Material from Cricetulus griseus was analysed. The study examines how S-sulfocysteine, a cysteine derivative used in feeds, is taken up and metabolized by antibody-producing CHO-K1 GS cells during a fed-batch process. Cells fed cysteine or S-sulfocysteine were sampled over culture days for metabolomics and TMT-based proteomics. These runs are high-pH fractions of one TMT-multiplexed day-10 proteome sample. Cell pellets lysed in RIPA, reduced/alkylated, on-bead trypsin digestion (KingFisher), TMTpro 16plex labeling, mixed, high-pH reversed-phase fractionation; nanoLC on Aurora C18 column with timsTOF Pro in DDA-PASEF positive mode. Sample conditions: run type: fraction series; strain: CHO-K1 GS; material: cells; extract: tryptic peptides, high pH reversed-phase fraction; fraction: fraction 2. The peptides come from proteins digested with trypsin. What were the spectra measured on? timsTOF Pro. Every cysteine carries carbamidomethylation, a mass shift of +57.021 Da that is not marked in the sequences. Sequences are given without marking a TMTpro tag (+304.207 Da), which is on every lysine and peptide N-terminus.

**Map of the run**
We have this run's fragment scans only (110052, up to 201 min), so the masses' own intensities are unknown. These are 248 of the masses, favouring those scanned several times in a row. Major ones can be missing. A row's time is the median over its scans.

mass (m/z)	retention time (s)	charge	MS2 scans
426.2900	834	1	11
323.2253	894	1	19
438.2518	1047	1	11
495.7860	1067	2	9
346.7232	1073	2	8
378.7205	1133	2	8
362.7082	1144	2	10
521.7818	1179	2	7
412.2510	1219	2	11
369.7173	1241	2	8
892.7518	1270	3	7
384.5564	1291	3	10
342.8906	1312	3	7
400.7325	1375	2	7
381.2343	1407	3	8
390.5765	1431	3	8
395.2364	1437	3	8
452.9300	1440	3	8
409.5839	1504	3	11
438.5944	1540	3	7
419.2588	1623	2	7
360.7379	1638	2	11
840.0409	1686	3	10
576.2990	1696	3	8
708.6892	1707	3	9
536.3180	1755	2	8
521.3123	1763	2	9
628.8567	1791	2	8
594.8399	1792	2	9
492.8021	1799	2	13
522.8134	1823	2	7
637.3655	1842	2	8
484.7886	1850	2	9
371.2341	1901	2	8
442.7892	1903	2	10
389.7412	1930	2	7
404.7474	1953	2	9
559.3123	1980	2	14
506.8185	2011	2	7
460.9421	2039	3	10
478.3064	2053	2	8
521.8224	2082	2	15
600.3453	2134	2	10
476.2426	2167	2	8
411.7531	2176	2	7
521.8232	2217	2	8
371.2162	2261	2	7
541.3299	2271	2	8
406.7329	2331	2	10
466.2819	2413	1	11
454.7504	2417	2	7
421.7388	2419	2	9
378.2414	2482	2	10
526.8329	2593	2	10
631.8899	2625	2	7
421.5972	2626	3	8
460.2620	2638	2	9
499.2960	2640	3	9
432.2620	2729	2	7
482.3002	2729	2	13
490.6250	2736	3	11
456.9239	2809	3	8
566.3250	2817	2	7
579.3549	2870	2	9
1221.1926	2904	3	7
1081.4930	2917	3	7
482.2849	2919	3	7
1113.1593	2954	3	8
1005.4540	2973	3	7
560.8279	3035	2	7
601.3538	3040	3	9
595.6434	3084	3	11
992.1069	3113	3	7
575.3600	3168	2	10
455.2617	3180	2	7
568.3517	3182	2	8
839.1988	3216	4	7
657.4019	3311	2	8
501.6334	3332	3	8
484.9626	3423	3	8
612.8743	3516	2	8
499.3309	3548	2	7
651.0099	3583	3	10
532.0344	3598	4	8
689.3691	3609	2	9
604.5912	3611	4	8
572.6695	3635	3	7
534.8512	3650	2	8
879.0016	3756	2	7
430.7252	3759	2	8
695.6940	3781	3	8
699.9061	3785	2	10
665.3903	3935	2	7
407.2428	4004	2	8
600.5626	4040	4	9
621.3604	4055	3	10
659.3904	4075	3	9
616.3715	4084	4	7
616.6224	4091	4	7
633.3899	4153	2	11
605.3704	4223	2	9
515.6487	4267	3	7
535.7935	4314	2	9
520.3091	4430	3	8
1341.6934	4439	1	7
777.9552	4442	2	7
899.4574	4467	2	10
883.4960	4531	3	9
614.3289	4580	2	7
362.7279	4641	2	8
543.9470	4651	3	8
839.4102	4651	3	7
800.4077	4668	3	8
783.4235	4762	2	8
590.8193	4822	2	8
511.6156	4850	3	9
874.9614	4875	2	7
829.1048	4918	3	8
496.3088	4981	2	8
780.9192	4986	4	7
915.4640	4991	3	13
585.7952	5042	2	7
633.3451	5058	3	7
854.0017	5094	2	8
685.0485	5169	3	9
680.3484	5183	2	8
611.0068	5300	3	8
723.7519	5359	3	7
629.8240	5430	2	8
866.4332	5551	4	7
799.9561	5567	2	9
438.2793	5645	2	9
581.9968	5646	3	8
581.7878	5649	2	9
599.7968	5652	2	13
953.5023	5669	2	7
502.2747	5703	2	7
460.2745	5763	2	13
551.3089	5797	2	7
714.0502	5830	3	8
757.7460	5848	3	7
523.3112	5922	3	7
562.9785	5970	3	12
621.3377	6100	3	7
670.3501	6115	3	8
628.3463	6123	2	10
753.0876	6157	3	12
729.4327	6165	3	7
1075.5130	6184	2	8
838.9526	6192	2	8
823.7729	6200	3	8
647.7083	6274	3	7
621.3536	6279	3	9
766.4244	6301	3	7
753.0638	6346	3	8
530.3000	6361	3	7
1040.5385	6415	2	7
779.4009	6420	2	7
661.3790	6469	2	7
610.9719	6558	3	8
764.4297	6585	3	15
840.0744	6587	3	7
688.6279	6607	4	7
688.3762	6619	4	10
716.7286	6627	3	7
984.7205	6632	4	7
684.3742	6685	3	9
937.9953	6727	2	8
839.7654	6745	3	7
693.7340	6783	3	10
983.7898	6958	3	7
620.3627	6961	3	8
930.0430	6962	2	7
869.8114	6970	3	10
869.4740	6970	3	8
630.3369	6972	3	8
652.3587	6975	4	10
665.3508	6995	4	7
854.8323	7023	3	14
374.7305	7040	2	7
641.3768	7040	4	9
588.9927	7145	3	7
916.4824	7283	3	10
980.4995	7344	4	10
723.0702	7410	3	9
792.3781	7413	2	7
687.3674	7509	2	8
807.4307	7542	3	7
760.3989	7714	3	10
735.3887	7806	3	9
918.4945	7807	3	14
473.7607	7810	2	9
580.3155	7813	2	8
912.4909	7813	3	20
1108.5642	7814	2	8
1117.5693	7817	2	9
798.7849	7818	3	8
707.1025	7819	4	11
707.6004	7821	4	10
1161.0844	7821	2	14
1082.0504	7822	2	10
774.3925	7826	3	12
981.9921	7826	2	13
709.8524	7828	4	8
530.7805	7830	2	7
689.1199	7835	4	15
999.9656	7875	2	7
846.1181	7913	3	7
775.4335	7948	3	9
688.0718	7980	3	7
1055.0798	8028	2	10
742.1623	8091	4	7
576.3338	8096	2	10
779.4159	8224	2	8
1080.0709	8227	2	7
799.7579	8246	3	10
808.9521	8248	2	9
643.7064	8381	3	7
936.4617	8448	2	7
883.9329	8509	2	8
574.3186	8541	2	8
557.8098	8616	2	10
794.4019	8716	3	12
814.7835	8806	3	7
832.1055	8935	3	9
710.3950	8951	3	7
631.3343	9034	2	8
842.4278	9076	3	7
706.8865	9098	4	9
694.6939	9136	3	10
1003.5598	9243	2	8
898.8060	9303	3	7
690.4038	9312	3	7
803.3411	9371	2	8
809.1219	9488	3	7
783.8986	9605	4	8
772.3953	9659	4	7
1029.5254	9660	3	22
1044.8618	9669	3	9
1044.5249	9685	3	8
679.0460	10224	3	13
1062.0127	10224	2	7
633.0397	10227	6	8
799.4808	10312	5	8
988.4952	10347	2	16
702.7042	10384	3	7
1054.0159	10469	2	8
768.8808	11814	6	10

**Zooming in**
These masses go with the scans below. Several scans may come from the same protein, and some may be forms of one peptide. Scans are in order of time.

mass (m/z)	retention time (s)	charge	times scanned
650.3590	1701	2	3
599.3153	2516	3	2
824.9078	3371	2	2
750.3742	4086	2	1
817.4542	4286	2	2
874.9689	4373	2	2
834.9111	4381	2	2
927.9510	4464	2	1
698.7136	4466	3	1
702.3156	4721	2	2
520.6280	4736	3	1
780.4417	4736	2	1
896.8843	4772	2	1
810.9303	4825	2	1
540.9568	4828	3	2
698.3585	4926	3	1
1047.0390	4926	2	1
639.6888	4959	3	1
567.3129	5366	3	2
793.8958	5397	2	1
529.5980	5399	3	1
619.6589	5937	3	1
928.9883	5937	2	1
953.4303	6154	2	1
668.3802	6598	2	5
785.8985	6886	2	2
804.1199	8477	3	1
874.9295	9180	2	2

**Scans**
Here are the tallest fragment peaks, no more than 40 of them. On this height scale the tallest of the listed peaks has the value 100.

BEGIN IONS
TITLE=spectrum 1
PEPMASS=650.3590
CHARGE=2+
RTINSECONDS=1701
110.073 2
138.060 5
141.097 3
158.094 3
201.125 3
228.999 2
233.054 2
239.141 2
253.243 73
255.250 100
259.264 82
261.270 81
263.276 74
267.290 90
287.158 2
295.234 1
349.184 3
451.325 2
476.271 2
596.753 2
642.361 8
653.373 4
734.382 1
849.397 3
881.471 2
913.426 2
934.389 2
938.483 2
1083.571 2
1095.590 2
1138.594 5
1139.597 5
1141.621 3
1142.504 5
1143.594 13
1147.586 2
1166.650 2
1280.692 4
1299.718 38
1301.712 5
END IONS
Interpreted peaks: 451.325 = y1, 476.271 = b3, 653.373 = y3, 734.382 = b7, 849.397 = b8, 881.471 = y7, 938.483 = y8, 1299.718 = precursor
What it could be: {"GGGGGGSDK": "more likely than not, 80%"}
From: Fragile X mental retardation syndrome-related protein 2 (I79_002741, G3GY70), if the peptide is right

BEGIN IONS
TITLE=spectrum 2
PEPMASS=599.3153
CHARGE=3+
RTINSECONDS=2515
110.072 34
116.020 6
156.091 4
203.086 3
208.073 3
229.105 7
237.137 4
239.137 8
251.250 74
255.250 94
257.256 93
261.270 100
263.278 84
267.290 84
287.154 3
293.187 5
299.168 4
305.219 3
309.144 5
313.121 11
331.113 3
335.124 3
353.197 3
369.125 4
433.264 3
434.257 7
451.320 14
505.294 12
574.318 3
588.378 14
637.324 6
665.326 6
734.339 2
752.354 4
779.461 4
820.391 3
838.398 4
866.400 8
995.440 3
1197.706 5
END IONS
Interpreted peaks: 110.072 = immonium H, 434.257 = b1, 451.320 = y1, 505.294 = b2, 588.378 = y2, 637.324 = a3, 665.326 = b3, 734.339 = b4-H2O, 752.354 = b4, 866.400 = b5, 995.440 = b6
What it could be: {"EACSNENVHK": "almost certain, 99%"}
From: Fragile X mental retardation syndrome-related protein 2 (I79_002741, G3GY70)

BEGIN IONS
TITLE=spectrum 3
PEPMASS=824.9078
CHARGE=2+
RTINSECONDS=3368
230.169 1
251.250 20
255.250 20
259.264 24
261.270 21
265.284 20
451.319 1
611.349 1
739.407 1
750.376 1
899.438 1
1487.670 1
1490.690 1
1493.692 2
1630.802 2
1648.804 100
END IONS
Interpreted peaks: 451.319 = y1, 611.349 = y2, 739.407 = y4, 750.376 = b4, 899.438 = y5, 1648.804 = precursor
What it could be: {"GVCECGACK": "highly likely, 90%"}
From: Integrin beta (Itgb1, G3HZ55)

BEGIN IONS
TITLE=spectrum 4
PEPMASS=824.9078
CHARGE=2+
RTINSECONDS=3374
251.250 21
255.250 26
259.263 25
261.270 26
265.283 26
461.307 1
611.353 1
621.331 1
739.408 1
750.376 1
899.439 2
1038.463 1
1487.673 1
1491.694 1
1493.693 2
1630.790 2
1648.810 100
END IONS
The same precursor as scan 3 and at about the same time. Recurring here: that scan's b4, y2, y4 and y5.
Interpreted peaks: 461.307 = b2, 611.353 = y2, 621.331 = b3, 739.408 = y4, 750.376 = b4, 899.439 = y5, 1038.463 = b7, 1648.810 = precursor
What it could be: {"GVCECGACK": "highly likely, 90%"}
From: Integrin beta (Itgb1, G3HZ55)

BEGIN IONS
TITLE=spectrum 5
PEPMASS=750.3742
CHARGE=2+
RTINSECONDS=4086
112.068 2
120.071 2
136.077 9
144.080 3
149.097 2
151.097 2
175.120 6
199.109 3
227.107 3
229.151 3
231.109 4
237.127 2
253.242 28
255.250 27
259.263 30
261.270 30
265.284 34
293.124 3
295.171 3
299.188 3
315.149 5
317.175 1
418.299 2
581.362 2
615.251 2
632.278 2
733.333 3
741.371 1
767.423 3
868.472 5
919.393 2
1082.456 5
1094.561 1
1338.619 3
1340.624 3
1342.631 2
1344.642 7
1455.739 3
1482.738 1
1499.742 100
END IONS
Interpreted peaks: 136.077 = immonium Y, 175.120 = y1, 418.299 = b1, 581.362 = b2, 615.251 = y5-NH3, 632.278 = y5, 733.333 = y6, 741.371 = precursor-H2O++, 767.423 = b4, 868.472 = b5, 919.393 = y8, 1082.456 = y9, 1094.561 = b7, 1499.742 = precursor
What it could be: {"IYGETPEACR": "highly likely, 90%"}
From: Fragile X mental retardation syndrome-related protein 2 (I79_002741, G3GY70)

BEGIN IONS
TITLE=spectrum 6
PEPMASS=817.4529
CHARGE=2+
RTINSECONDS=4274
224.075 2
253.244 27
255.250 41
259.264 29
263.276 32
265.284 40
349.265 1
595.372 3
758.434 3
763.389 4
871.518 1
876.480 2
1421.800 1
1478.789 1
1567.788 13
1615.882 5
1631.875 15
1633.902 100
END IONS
Interpreted peaks: 595.372 = y3, 758.434 = y4, 763.389 = b4, 871.518 = y5, 876.480 = b5, 1633.902 = precursor
What it could be: {"NTNEIYSGK": "more likely than not, 80%"}
From: Integrin beta (Itgb1, G3HZ55), if the peptide is right

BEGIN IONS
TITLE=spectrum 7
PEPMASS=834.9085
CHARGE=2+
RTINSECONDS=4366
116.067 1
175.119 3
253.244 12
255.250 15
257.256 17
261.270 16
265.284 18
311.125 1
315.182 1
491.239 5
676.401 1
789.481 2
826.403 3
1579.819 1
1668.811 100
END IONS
Interpreted peaks: 175.119 = y1, 491.239 = y4, 676.401 = b4, 789.481 = b5, 826.403 = precursor-NH3++, 1668.811 = precursor
What it could be: {"SNGLICGGN(+0.98)GVCR": "highly likely, 85%"}
From: Integrin beta (Itgb1, G3HZ55)

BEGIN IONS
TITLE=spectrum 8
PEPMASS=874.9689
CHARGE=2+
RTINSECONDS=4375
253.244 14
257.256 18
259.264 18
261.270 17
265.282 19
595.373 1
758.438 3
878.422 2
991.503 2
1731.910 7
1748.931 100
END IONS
Interpreted peaks: 595.373 = y3, 758.438 = y4, 878.422 = b5, 991.503 = b6, 1748.931 = precursor
What it could be: {"DNTNEIYSGK": "highly likely, 90%"}
From: Integrin beta (Itgb1, G3HZ55)

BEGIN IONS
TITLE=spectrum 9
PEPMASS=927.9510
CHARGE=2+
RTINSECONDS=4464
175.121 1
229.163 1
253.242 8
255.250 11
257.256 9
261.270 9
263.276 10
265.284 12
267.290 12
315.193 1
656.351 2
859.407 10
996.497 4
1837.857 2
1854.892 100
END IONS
Interpreted peaks: 175.121 = y1, 656.351 = b3, 859.407 = y7, 996.497 = b6, 1854.892 = precursor
What it could be: {"SYTPQDPQELCGR": "highly likely, 90%"}
From: Glutamine-dependent NAD(+) synthetase (Nadsyn1, G3HQ62)

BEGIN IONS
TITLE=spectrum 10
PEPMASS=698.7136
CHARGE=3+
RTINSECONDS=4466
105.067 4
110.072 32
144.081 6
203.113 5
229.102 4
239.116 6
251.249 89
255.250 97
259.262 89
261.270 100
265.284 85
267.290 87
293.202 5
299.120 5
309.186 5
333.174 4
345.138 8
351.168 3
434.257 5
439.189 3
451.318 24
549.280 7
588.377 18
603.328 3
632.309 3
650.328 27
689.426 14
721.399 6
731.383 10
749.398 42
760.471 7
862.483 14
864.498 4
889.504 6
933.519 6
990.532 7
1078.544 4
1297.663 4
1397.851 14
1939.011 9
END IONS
Interpreted peaks: 110.072 = immonium H, 345.138 = int SQE, 434.257 = b1, 439.189 = int EATH, 451.318 = y1, 549.280 = b2, 588.377 = y2, 650.328 = b3, 689.426 = y3, 721.399 = a4, 731.383 = b4-H2O, 749.398 = b4, 760.471 = y4, 862.483 = b5, 889.504 = y5, 933.519 = b6, 990.532 = b7
What it could be: {"EDTVLAGSQEATHK": "almost certain, 99%"}
From: NOC4 like (Noc4l, A0A8C2QD60)

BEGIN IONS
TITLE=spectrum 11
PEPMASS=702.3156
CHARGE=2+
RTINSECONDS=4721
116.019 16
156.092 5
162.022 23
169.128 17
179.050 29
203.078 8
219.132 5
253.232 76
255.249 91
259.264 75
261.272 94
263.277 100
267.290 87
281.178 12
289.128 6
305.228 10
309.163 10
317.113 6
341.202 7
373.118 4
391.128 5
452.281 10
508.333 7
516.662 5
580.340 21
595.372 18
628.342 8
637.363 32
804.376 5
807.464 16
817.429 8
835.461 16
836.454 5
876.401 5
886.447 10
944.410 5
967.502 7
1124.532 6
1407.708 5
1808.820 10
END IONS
Interpreted peaks: 179.050 = y1, 391.128 = y3-H2O, 452.281 = b1, 580.340 = b2, 637.363 = b3, 807.464 = a5, 835.461 = b5, 1124.532 = b7
What it could be: {"FQGPTCETC": "highly likely, 85%"}
From: Integrin beta (Itgb1, G3HZ55)

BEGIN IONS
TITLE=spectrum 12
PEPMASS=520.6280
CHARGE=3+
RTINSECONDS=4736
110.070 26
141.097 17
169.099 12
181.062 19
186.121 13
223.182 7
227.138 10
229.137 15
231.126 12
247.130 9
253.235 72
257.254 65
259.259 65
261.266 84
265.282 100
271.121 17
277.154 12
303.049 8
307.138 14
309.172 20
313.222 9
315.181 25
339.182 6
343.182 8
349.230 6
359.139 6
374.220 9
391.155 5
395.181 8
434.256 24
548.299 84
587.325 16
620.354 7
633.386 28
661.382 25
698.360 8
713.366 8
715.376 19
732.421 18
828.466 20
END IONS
Interpreted peaks: 434.256 = b1, 548.299 = b2, 587.325 = y5, 633.386 = a3, 661.382 = b3, 698.360 = y6-NH3, 715.376 = y6, 732.421 = b4, 828.466 = y7
What it could be: {"ENLALQNVQAR": "highly likely, 90%"}
From: Glutamine-dependent NAD(+) synthetase (Nadsyn1, G3HQ62)

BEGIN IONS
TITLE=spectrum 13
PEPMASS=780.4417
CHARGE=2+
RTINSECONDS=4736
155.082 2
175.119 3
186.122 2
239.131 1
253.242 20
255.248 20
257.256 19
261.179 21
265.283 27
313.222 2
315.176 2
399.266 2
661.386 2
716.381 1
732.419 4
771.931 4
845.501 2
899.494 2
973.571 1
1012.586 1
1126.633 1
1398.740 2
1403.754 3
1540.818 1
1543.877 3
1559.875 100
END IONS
Interpreted peaks: 175.119 = y1, 661.386 = b3, 732.419 = b4, 771.931 = precursor-NH3++, 845.501 = b5, 899.494 = y8, 973.571 = b6, 1012.586 = y9, 1126.633 = y10, 1559.875 = precursor
What it could be: {"ENLALQNVQAR": "highly likely, 90%"}
From: Glutamine-dependent NAD(+) synthetase (Nadsyn1, G3HQ62)

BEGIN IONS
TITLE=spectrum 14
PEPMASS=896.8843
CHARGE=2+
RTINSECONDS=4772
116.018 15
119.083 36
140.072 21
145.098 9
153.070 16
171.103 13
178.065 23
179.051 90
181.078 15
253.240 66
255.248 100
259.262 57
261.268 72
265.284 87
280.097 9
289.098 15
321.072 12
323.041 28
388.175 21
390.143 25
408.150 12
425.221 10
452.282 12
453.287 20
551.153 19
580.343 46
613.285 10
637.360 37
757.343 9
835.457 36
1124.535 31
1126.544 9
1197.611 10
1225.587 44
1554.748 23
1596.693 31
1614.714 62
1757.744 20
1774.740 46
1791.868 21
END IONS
Compared with scan 11, this peptide measures about 389.14 Da heavier. Recurring here: scan 11's b1, b2, b3, b5, b7 and y1.
Interpreted peaks: 179.051 = y1, 280.097 = y2, 390.143 = y3-H2O, 408.150 = y3, 452.282 = b1, 551.153 = y4-NH3, 580.343 = b2, 637.360 = b3, 835.457 = b5, 1124.535 = b7, 1225.587 = b8, 1596.693 = b11-H2O, 1614.714 = b11
What it could be: {"FQGPTCETCQTC": "almost certain, 99%"}
From: Integrin beta (Itgb1, G3HZ55)

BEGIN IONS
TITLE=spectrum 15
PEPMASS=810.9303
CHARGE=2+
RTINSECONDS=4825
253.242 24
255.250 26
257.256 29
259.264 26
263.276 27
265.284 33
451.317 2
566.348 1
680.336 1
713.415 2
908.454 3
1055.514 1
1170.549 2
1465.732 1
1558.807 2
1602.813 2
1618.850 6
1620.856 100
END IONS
Interpreted peaks: 451.317 = y1, 566.348 = y2, 680.336 = b3, 713.415 = y3, 908.454 = b5, 1055.514 = b6, 1170.549 = b7, 1620.856 = precursor
What it could be: {"SCQEVFDK": "highly likely, 90%"}
From: Beta-1,4-glucuronyltransferase 1 (B4gat1, G3I2H6)

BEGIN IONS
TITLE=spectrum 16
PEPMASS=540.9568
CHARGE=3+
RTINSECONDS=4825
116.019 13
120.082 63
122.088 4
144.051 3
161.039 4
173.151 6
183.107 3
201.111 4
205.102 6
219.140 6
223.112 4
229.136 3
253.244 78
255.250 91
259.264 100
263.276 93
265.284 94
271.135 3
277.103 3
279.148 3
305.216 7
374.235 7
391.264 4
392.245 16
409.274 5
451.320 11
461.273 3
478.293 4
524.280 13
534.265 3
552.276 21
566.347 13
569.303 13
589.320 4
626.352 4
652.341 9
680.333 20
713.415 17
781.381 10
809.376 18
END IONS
Same neutral mass as scan 15, in a different charge state and at about the same time. Recurring here: that scan's b3, y1, y2 and y3.
Interpreted peaks: 120.082 = immonium F, 305.216 = whole tag, 392.245 = b1, 451.320 = y1, 524.280 = a2, 534.265 = b2-H2O, 552.276 = b2, 566.347 = y2, 652.341 = a3, 680.333 = b3, 713.415 = y3, 781.381 = a4, 809.376 = b4
What it could be: {"SCQEVFDK": "almost certain, 99%"}
From: Beta-1,4-glucuronyltransferase 1 (B4gat1, G3I2H6)

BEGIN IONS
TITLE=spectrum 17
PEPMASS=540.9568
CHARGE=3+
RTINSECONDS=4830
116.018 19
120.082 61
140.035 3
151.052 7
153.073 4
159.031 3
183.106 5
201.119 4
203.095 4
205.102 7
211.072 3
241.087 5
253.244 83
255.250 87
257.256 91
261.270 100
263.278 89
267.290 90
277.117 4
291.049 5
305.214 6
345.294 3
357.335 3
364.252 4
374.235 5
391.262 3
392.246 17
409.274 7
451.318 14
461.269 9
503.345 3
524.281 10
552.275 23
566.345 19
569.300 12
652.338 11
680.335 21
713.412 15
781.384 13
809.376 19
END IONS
The same precursor as scan 16 and at about the same time. Recurring here: scan 16's b1, b2, b3, b4, y1, y2 and y3.
Interpreted peaks: 120.082 = immonium F, 305.214 = whole tag, 364.252 = a1, 392.246 = b1, 451.318 = y1, 524.281 = a2, 552.275 = b2, 566.345 = y2, 652.338 = a3, 680.335 = b3, 713.412 = y3, 781.384 = a4, 809.376 = b4
What it could be: {"SCQEVFDK": "almost certain, 99%"}
From: Beta-1,4-glucuronyltransferase 1 (B4gat1, G3I2H6)

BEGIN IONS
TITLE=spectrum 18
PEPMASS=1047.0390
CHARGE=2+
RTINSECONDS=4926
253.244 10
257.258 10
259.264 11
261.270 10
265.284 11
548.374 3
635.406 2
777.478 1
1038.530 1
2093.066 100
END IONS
Interpreted peaks: 548.374 = y2, 635.406 = y3, 777.478 = y5, 1038.530 = precursor-NH3++, 2093.066 = precursor
What it could be: {"CECQTYGIAASPK": "highly likely, 90%"}
From: Integrin beta (Itgb1, G3HZ55)

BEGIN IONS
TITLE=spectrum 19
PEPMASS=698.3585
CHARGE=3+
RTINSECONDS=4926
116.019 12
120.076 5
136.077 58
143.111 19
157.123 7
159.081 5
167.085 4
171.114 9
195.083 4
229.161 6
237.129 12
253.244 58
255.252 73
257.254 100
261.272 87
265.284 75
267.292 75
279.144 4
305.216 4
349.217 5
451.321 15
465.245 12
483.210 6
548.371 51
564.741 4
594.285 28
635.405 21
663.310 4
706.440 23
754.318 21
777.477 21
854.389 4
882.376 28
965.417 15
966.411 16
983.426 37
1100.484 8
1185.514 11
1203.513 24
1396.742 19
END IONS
Same neutral mass as scan 18, at another charge and at about the same time. Shared peaks include scan 18's y2, y3 and y5.
Interpreted peaks: 136.077 = immonium Y, 305.216 = whole tag, 451.321 = y1, 465.245 = b1, 548.371 = y2, 594.285 = b2, 635.405 = y3, 706.440 = y4, 754.318 = b3, 777.477 = y5, 882.376 = b4, 965.417 = b5-H2O, 966.411 = b5-NH3, 983.426 = b5, 1185.514 = b7-H2O, 1203.513 = b7
What it could be: {"CECQTYGIAASPK": "almost certain, 99%"}
From: Integrin beta (Itgb1, G3HZ55)

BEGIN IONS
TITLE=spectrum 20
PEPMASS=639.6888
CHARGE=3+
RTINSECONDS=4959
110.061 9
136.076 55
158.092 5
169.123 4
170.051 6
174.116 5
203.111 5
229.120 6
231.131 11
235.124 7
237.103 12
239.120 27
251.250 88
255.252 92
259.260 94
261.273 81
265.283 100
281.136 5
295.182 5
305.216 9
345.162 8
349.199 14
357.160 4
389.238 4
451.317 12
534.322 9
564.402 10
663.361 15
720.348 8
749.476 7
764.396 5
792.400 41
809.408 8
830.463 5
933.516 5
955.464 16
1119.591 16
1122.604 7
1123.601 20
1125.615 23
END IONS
Interpreted peaks: 136.076 = immonium Y, 451.317 = y1, 534.322 = b2, 564.402 = y2, 663.361 = b3, 749.476 = y4, 792.400 = b4, 955.464 = b5
What it could be: {"QTEEYVNGQLK": "almost certain, 99%"}
From: U6 snRNA-associated Sm-like protein LSm6 (H671_3g8792, A0A061IFH3)

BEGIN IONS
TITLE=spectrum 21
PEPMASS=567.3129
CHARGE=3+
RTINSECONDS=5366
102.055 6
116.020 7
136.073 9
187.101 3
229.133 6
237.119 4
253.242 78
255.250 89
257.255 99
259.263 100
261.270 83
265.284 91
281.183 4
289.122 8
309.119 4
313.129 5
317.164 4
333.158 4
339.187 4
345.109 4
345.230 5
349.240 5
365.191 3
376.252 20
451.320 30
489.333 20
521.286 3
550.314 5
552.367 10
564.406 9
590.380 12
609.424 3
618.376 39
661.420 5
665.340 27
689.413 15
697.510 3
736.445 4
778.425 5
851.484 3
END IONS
Interpreted peaks: 102.055 = immonium E, 376.252 = b1, 451.320 = y1, 489.333 = b2, 564.406 = y2, 590.380 = a3, 618.376 = b3, 661.420 = y3-H2O, 689.413 = b4, 736.445 = y4, 851.484 = y5
What it could be: {"ALEACDGDLK": "almost certain, 99%"}
From: Elongation factor Ts, mitochondrial (Tsfm, G3HW62)

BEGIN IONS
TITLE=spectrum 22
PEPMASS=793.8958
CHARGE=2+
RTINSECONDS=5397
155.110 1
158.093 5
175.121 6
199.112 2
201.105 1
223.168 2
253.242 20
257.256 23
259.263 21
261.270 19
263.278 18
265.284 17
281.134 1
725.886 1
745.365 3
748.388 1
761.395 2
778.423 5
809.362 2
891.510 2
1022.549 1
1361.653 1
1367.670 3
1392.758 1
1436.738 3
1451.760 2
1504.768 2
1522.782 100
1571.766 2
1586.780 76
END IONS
Interpreted peaks: 158.093 = y1-NH3, 175.121 = y1, 745.365 = y6-CH4SO, 778.423 = b5, 809.362 = y6, 891.510 = b6, 1022.549 = b7, 1586.780 = precursor
What it could be: {"SLGTDLMNEM(+15.99)R": "more likely than not, 80%", "SLGTDLM(+15.99)NEMR": "less likely, 10%"}
Positional isomers that this scan does not fully resolve.
From: Integrin beta (Itgb1, G3HZ55)

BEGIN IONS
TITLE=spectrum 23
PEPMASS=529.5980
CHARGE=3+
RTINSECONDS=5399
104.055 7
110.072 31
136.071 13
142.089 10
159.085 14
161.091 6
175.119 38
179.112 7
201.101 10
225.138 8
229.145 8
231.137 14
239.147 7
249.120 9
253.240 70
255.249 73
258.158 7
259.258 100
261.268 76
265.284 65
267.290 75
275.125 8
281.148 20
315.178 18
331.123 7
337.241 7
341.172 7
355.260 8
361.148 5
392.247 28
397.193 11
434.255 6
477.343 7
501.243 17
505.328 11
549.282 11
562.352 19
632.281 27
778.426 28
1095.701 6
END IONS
Interpreted peaks: 104.055 = immonium M, 175.119 = y1, 275.125 = y4++, 392.247 = b1, 505.328 = b2, 562.352 = b3, 632.281 = y5-CH4SO, 778.426 = b5
What it could be: {"SLGTDLM(+15.99)NEMR": "highly likely, 85%", "SLGTDLMNEM(+15.99)R": "less likely, 15%"}
Positional isomers that this scan does not fully resolve.
From: Integrin beta (Itgb1, G3HZ55)

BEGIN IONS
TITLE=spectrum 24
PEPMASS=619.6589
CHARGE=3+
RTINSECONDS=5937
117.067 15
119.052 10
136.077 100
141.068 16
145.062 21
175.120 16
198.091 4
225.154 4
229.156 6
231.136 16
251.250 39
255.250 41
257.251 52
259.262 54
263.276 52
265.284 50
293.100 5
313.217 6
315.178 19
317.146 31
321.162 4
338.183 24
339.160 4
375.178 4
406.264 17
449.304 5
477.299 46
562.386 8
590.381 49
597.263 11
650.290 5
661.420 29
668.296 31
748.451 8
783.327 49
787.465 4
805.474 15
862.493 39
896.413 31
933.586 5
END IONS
Interpreted peaks: 117.067 = int SG-CO, 136.077 = immonium Y, 145.062 = int SG, 175.120 = y1, 338.183 = y2, 406.264 = b1, 449.304 = a2, 477.299 = b2, 562.386 = a3, 590.381 = b3, 597.263 = y5, 650.290 = y6-H2O, 661.420 = b4, 668.296 = y6, 748.451 = b5, 783.327 = y7, 787.465 = b6-H2O, 805.474 = b6, 862.493 = b7, 896.413 = y8
What it could be: {"TALASGGVLDASGDYR": "almost certain, 99%"}
From: Beta-1,4-glucuronyltransferase 1 (B4gat1, G3I2H6)

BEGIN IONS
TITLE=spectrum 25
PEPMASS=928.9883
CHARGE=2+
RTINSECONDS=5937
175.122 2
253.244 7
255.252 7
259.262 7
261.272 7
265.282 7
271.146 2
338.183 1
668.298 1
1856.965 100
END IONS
The same neutral mass as scan 24, at another charge and at about the same time. The peaks in common include scan 24's y1, y2 and y6.
Interpreted peaks: 175.122 = y1, 338.183 = y2, 668.298 = y6, 1856.965 = precursor
What it could be: {"TALASGGVLDASGDYR": "about even, 60%"}
From: Beta-1,4-glucuronyltransferase 1 (B4gat1, G3I2H6), if the peptide is right

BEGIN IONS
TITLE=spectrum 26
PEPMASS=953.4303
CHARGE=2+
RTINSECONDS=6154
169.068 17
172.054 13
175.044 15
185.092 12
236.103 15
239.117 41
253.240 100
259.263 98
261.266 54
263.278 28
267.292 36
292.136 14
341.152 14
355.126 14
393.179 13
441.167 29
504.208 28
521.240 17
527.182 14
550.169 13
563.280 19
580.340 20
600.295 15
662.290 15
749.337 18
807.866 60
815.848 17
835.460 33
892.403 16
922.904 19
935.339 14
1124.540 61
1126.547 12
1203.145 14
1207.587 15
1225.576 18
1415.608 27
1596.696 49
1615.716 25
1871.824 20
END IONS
Compared with scan 14, this peptide measures about 113.09 Da heavier. Recurring here: that scan's b2, b5, b7 and b8. Shifted by that mass: that scan's y1 to 292.136 (y2 here), y2 to 393.179 (y3 here), y3 to 521.240 (y4 here).
Interpreted peaks: 292.136 = y2, 393.179 = y3, 504.208 = y4-NH3, 521.240 = y4, 580.340 = b2, 835.460 = b5, 1124.540 = b7, 1207.587 = b8-H2O, 1225.576 = b8, 1596.696 = b11-H2O
What it could be: {"FQGPTCETCQTCL": "almost certain, 99%"}
From: Integrin beta (Itgb1, G3HZ55)

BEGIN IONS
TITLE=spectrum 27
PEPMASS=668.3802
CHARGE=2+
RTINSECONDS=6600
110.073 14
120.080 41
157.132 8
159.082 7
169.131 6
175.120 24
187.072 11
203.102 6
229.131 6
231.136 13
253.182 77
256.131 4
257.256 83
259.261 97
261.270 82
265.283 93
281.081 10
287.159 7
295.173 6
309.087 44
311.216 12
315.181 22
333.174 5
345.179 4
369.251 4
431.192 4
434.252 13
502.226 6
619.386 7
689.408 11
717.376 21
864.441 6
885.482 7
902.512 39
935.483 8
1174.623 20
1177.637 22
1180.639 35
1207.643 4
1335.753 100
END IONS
Interpreted peaks: 120.080 = immonium F, 175.120 = y1, 434.252 = b1, 619.386 = y5, 717.376 = b4, 864.441 = b5, 885.482 = y8-NH3, 902.512 = y8, 935.483 = b6
What it could be: {"EPGEFALLR": "almost certain, 99%"}
From: Beta-1,4-glucuronyltransferase 1 (B4gat1, G3I2H6)

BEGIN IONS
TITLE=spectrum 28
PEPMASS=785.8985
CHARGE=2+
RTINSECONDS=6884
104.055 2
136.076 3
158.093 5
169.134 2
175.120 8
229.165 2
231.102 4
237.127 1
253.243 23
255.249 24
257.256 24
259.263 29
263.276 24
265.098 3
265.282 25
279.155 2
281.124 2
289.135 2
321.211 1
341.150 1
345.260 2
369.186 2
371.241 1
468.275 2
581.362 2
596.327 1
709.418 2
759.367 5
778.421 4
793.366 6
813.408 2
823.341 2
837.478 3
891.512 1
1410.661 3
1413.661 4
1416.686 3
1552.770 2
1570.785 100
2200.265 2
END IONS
Interpreted peaks: 104.055 = immonium M, 158.093 = y1-NH3, 175.120 = y1, 289.135 = y2-NH3, 778.421 = b5, 793.366 = y6, 891.512 = b6, 1570.785 = precursor
What it could be: {"SLGTDLMNEMR": "highly likely, 90%"}
From: Integrin beta (Itgb1, G3HZ55)

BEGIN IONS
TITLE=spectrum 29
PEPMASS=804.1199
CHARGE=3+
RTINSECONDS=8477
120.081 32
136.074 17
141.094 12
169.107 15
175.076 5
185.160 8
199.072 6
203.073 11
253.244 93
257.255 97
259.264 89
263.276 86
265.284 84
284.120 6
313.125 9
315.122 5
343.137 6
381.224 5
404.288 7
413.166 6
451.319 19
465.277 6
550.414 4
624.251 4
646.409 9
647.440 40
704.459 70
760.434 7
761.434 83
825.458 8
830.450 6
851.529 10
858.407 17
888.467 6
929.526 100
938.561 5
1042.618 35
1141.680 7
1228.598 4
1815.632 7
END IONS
Interpreted peaks: 120.081 = immonium F, 413.166 = int EDPA, 451.319 = y1, 646.409 = b3, 647.440 = y3, 704.459 = y4, 761.434 = b4, 825.458 = y13++, 851.529 = y5, 929.526 = b6, 938.561 = y6, 1042.618 = b7, 1141.680 = b8
What it could be: {"VLEDPAIVSDESFGPVK": "almost certain, 99%"}
From: NAD kinase (H671_2g6800, A0A061IG80)

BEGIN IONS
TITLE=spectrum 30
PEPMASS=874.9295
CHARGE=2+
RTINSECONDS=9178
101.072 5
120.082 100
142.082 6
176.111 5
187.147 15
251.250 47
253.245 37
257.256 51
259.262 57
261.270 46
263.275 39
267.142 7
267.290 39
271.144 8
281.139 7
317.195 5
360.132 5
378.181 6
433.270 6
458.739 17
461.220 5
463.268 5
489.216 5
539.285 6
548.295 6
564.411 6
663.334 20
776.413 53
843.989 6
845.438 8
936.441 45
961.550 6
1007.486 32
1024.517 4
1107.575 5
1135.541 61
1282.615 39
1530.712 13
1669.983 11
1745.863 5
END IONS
Interpreted peaks: 101.072 = immonium Q, 120.082 = immonium F, 360.132 = int CAQ, 433.270 = b1, 548.295 = b2, 663.334 = b3, 776.413 = b4, 936.441 = b5, 1007.486 = b6, 1135.541 = b7, 1282.615 = b8, 1530.712 = b10
What it could be: {"QDDLCAQFFTLS": "almost certain, 99%"}
From: NOC4 like (Noc4l, A0A8C2QD60)

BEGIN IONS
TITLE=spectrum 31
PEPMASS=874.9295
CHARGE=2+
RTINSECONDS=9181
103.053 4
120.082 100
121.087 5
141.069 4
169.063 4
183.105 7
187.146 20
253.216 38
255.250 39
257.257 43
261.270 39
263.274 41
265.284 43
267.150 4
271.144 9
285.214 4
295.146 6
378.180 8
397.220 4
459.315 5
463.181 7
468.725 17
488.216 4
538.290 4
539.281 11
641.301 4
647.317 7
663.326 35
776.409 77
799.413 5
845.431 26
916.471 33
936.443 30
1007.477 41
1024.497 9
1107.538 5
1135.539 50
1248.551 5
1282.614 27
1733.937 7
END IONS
The same precursor as scan 30 and at about the same time. The peaks in common include scan 30's b3, b4, b5, b6, b7 and b8.
Interpreted peaks: 120.082 = immonium F, 121.087 = immonium F isotope, 267.150 = int FF-CO, 295.146 = int FF, 663.326 = b3, 776.409 = b4, 936.443 = b5, 1007.477 = b6, 1107.538 = a7, 1135.539 = b7, 1282.614 = b8
What it could be: {"QDDLCAQFFTLS": "almost certain, 99%"}
From: NOC4 like (Noc4l, A0A8C2QD60)

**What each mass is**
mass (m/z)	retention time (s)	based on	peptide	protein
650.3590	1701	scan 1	GGGGGGSDK (uncertain)	Fragile X mental retardation syndrome-related protein 2 (G3GY70), if the peptide is right
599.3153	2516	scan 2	EACSNENVHK	Fragile X mental retardation syndrome-related protein 2 (G3GY70)
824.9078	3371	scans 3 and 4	GVCECGACK	Itgb1
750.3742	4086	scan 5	IYGETPEACR	Fragile X mental retardation syndrome-related protein 2 (G3GY70)
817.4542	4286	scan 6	NTNEIYSGK (uncertain)	Itgb1, if the peptide is right
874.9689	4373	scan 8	DNTNEIYSGK	Itgb1
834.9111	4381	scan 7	SNGLICGGN(+0.98)GVCR	Itgb1
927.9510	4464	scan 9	SYTPQDPQELCGR	Nadsyn1
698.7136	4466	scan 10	EDTVLAGSQEATHK	Noc4l
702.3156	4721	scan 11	FQGPTCETC	Itgb1
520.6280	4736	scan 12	ENLALQNVQAR	Nadsyn1
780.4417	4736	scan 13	ENLALQNVQAR	Nadsyn1
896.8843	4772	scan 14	FQGPTCETCQTC	Itgb1
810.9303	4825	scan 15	SCQEVFDK	B4gat1
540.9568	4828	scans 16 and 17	SCQEVFDK	B4gat1
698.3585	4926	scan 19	CECQTYGIAASPK	Itgb1
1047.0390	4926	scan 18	CECQTYGIAASPK	Itgb1
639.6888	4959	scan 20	QTEEYVNGQLK	U6 snRNA-associated Sm-like protein LSm6 (A0A061IFH3)
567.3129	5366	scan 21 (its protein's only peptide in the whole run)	ALEACDGDLK	Tsfm (rests on one peptide)
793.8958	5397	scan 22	SLGTDLMNEM(+15.99)R (site uncertain)	Itgb1
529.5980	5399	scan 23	SLGTDLM(+15.99)NEMR (site uncertain)	Itgb1
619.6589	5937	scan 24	TALASGGVLDASGDYR	B4gat1
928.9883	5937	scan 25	TALASGGVLDASGDYR (uncertain)	B4gat1, if the peptide is right
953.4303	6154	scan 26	FQGPTCETCQTCL	Itgb1
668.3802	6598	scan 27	EPGEFALLR	B4gat1
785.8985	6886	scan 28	SLGTDLMNEMR	Itgb1
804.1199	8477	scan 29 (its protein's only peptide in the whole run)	VLEDPAIVSDESFGPVK	NAD kinase (A0A061IG80) (rests on one peptide)
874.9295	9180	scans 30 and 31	QDDLCAQFFTLS	Noc4l

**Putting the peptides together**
- Scans 2 and 5: 2 peptides of Fragile X mental retardation syndrome-related protein 2 (I79_002741, G3GY70). These scans cover residues 201-210 and 287-296 of its 690 residues. Scan 1 may belong here too.
- Scans 3, 4, 7, 8, 11, 14, 18, 19, 22, 23, 26 and 28: 8 peptides of Integrin beta (Itgb1, G3HZ55). These scans cover residues 164-174, 464-476, 542-551, 563-575, 611-619 and 625-637 of its 798 residues. Scan 6 may belong here too.
- Scans 9, 12 and 13: 2 peptides of Glutamine-dependent NAD(+) synthetase (Nadsyn1, G3HQ62). These scans cover residues 399-411 and 477-487 of its 706 residues.
- Scans 10, 30 and 31: 2 peptides of NOC4 like (Noc4l, A0A8C2QD60). These scans cover residues 74-87 and 505-516 of its 516 residues.
- Scans 15, 16, 17, 24 and 27: 3 peptides of Beta-1,4-glucuronyltransferase 1 (B4gat1, G3I2H6). These scans cover residues 65-80 and 172-188 of its 415 residues. Scan 25 may belong here too.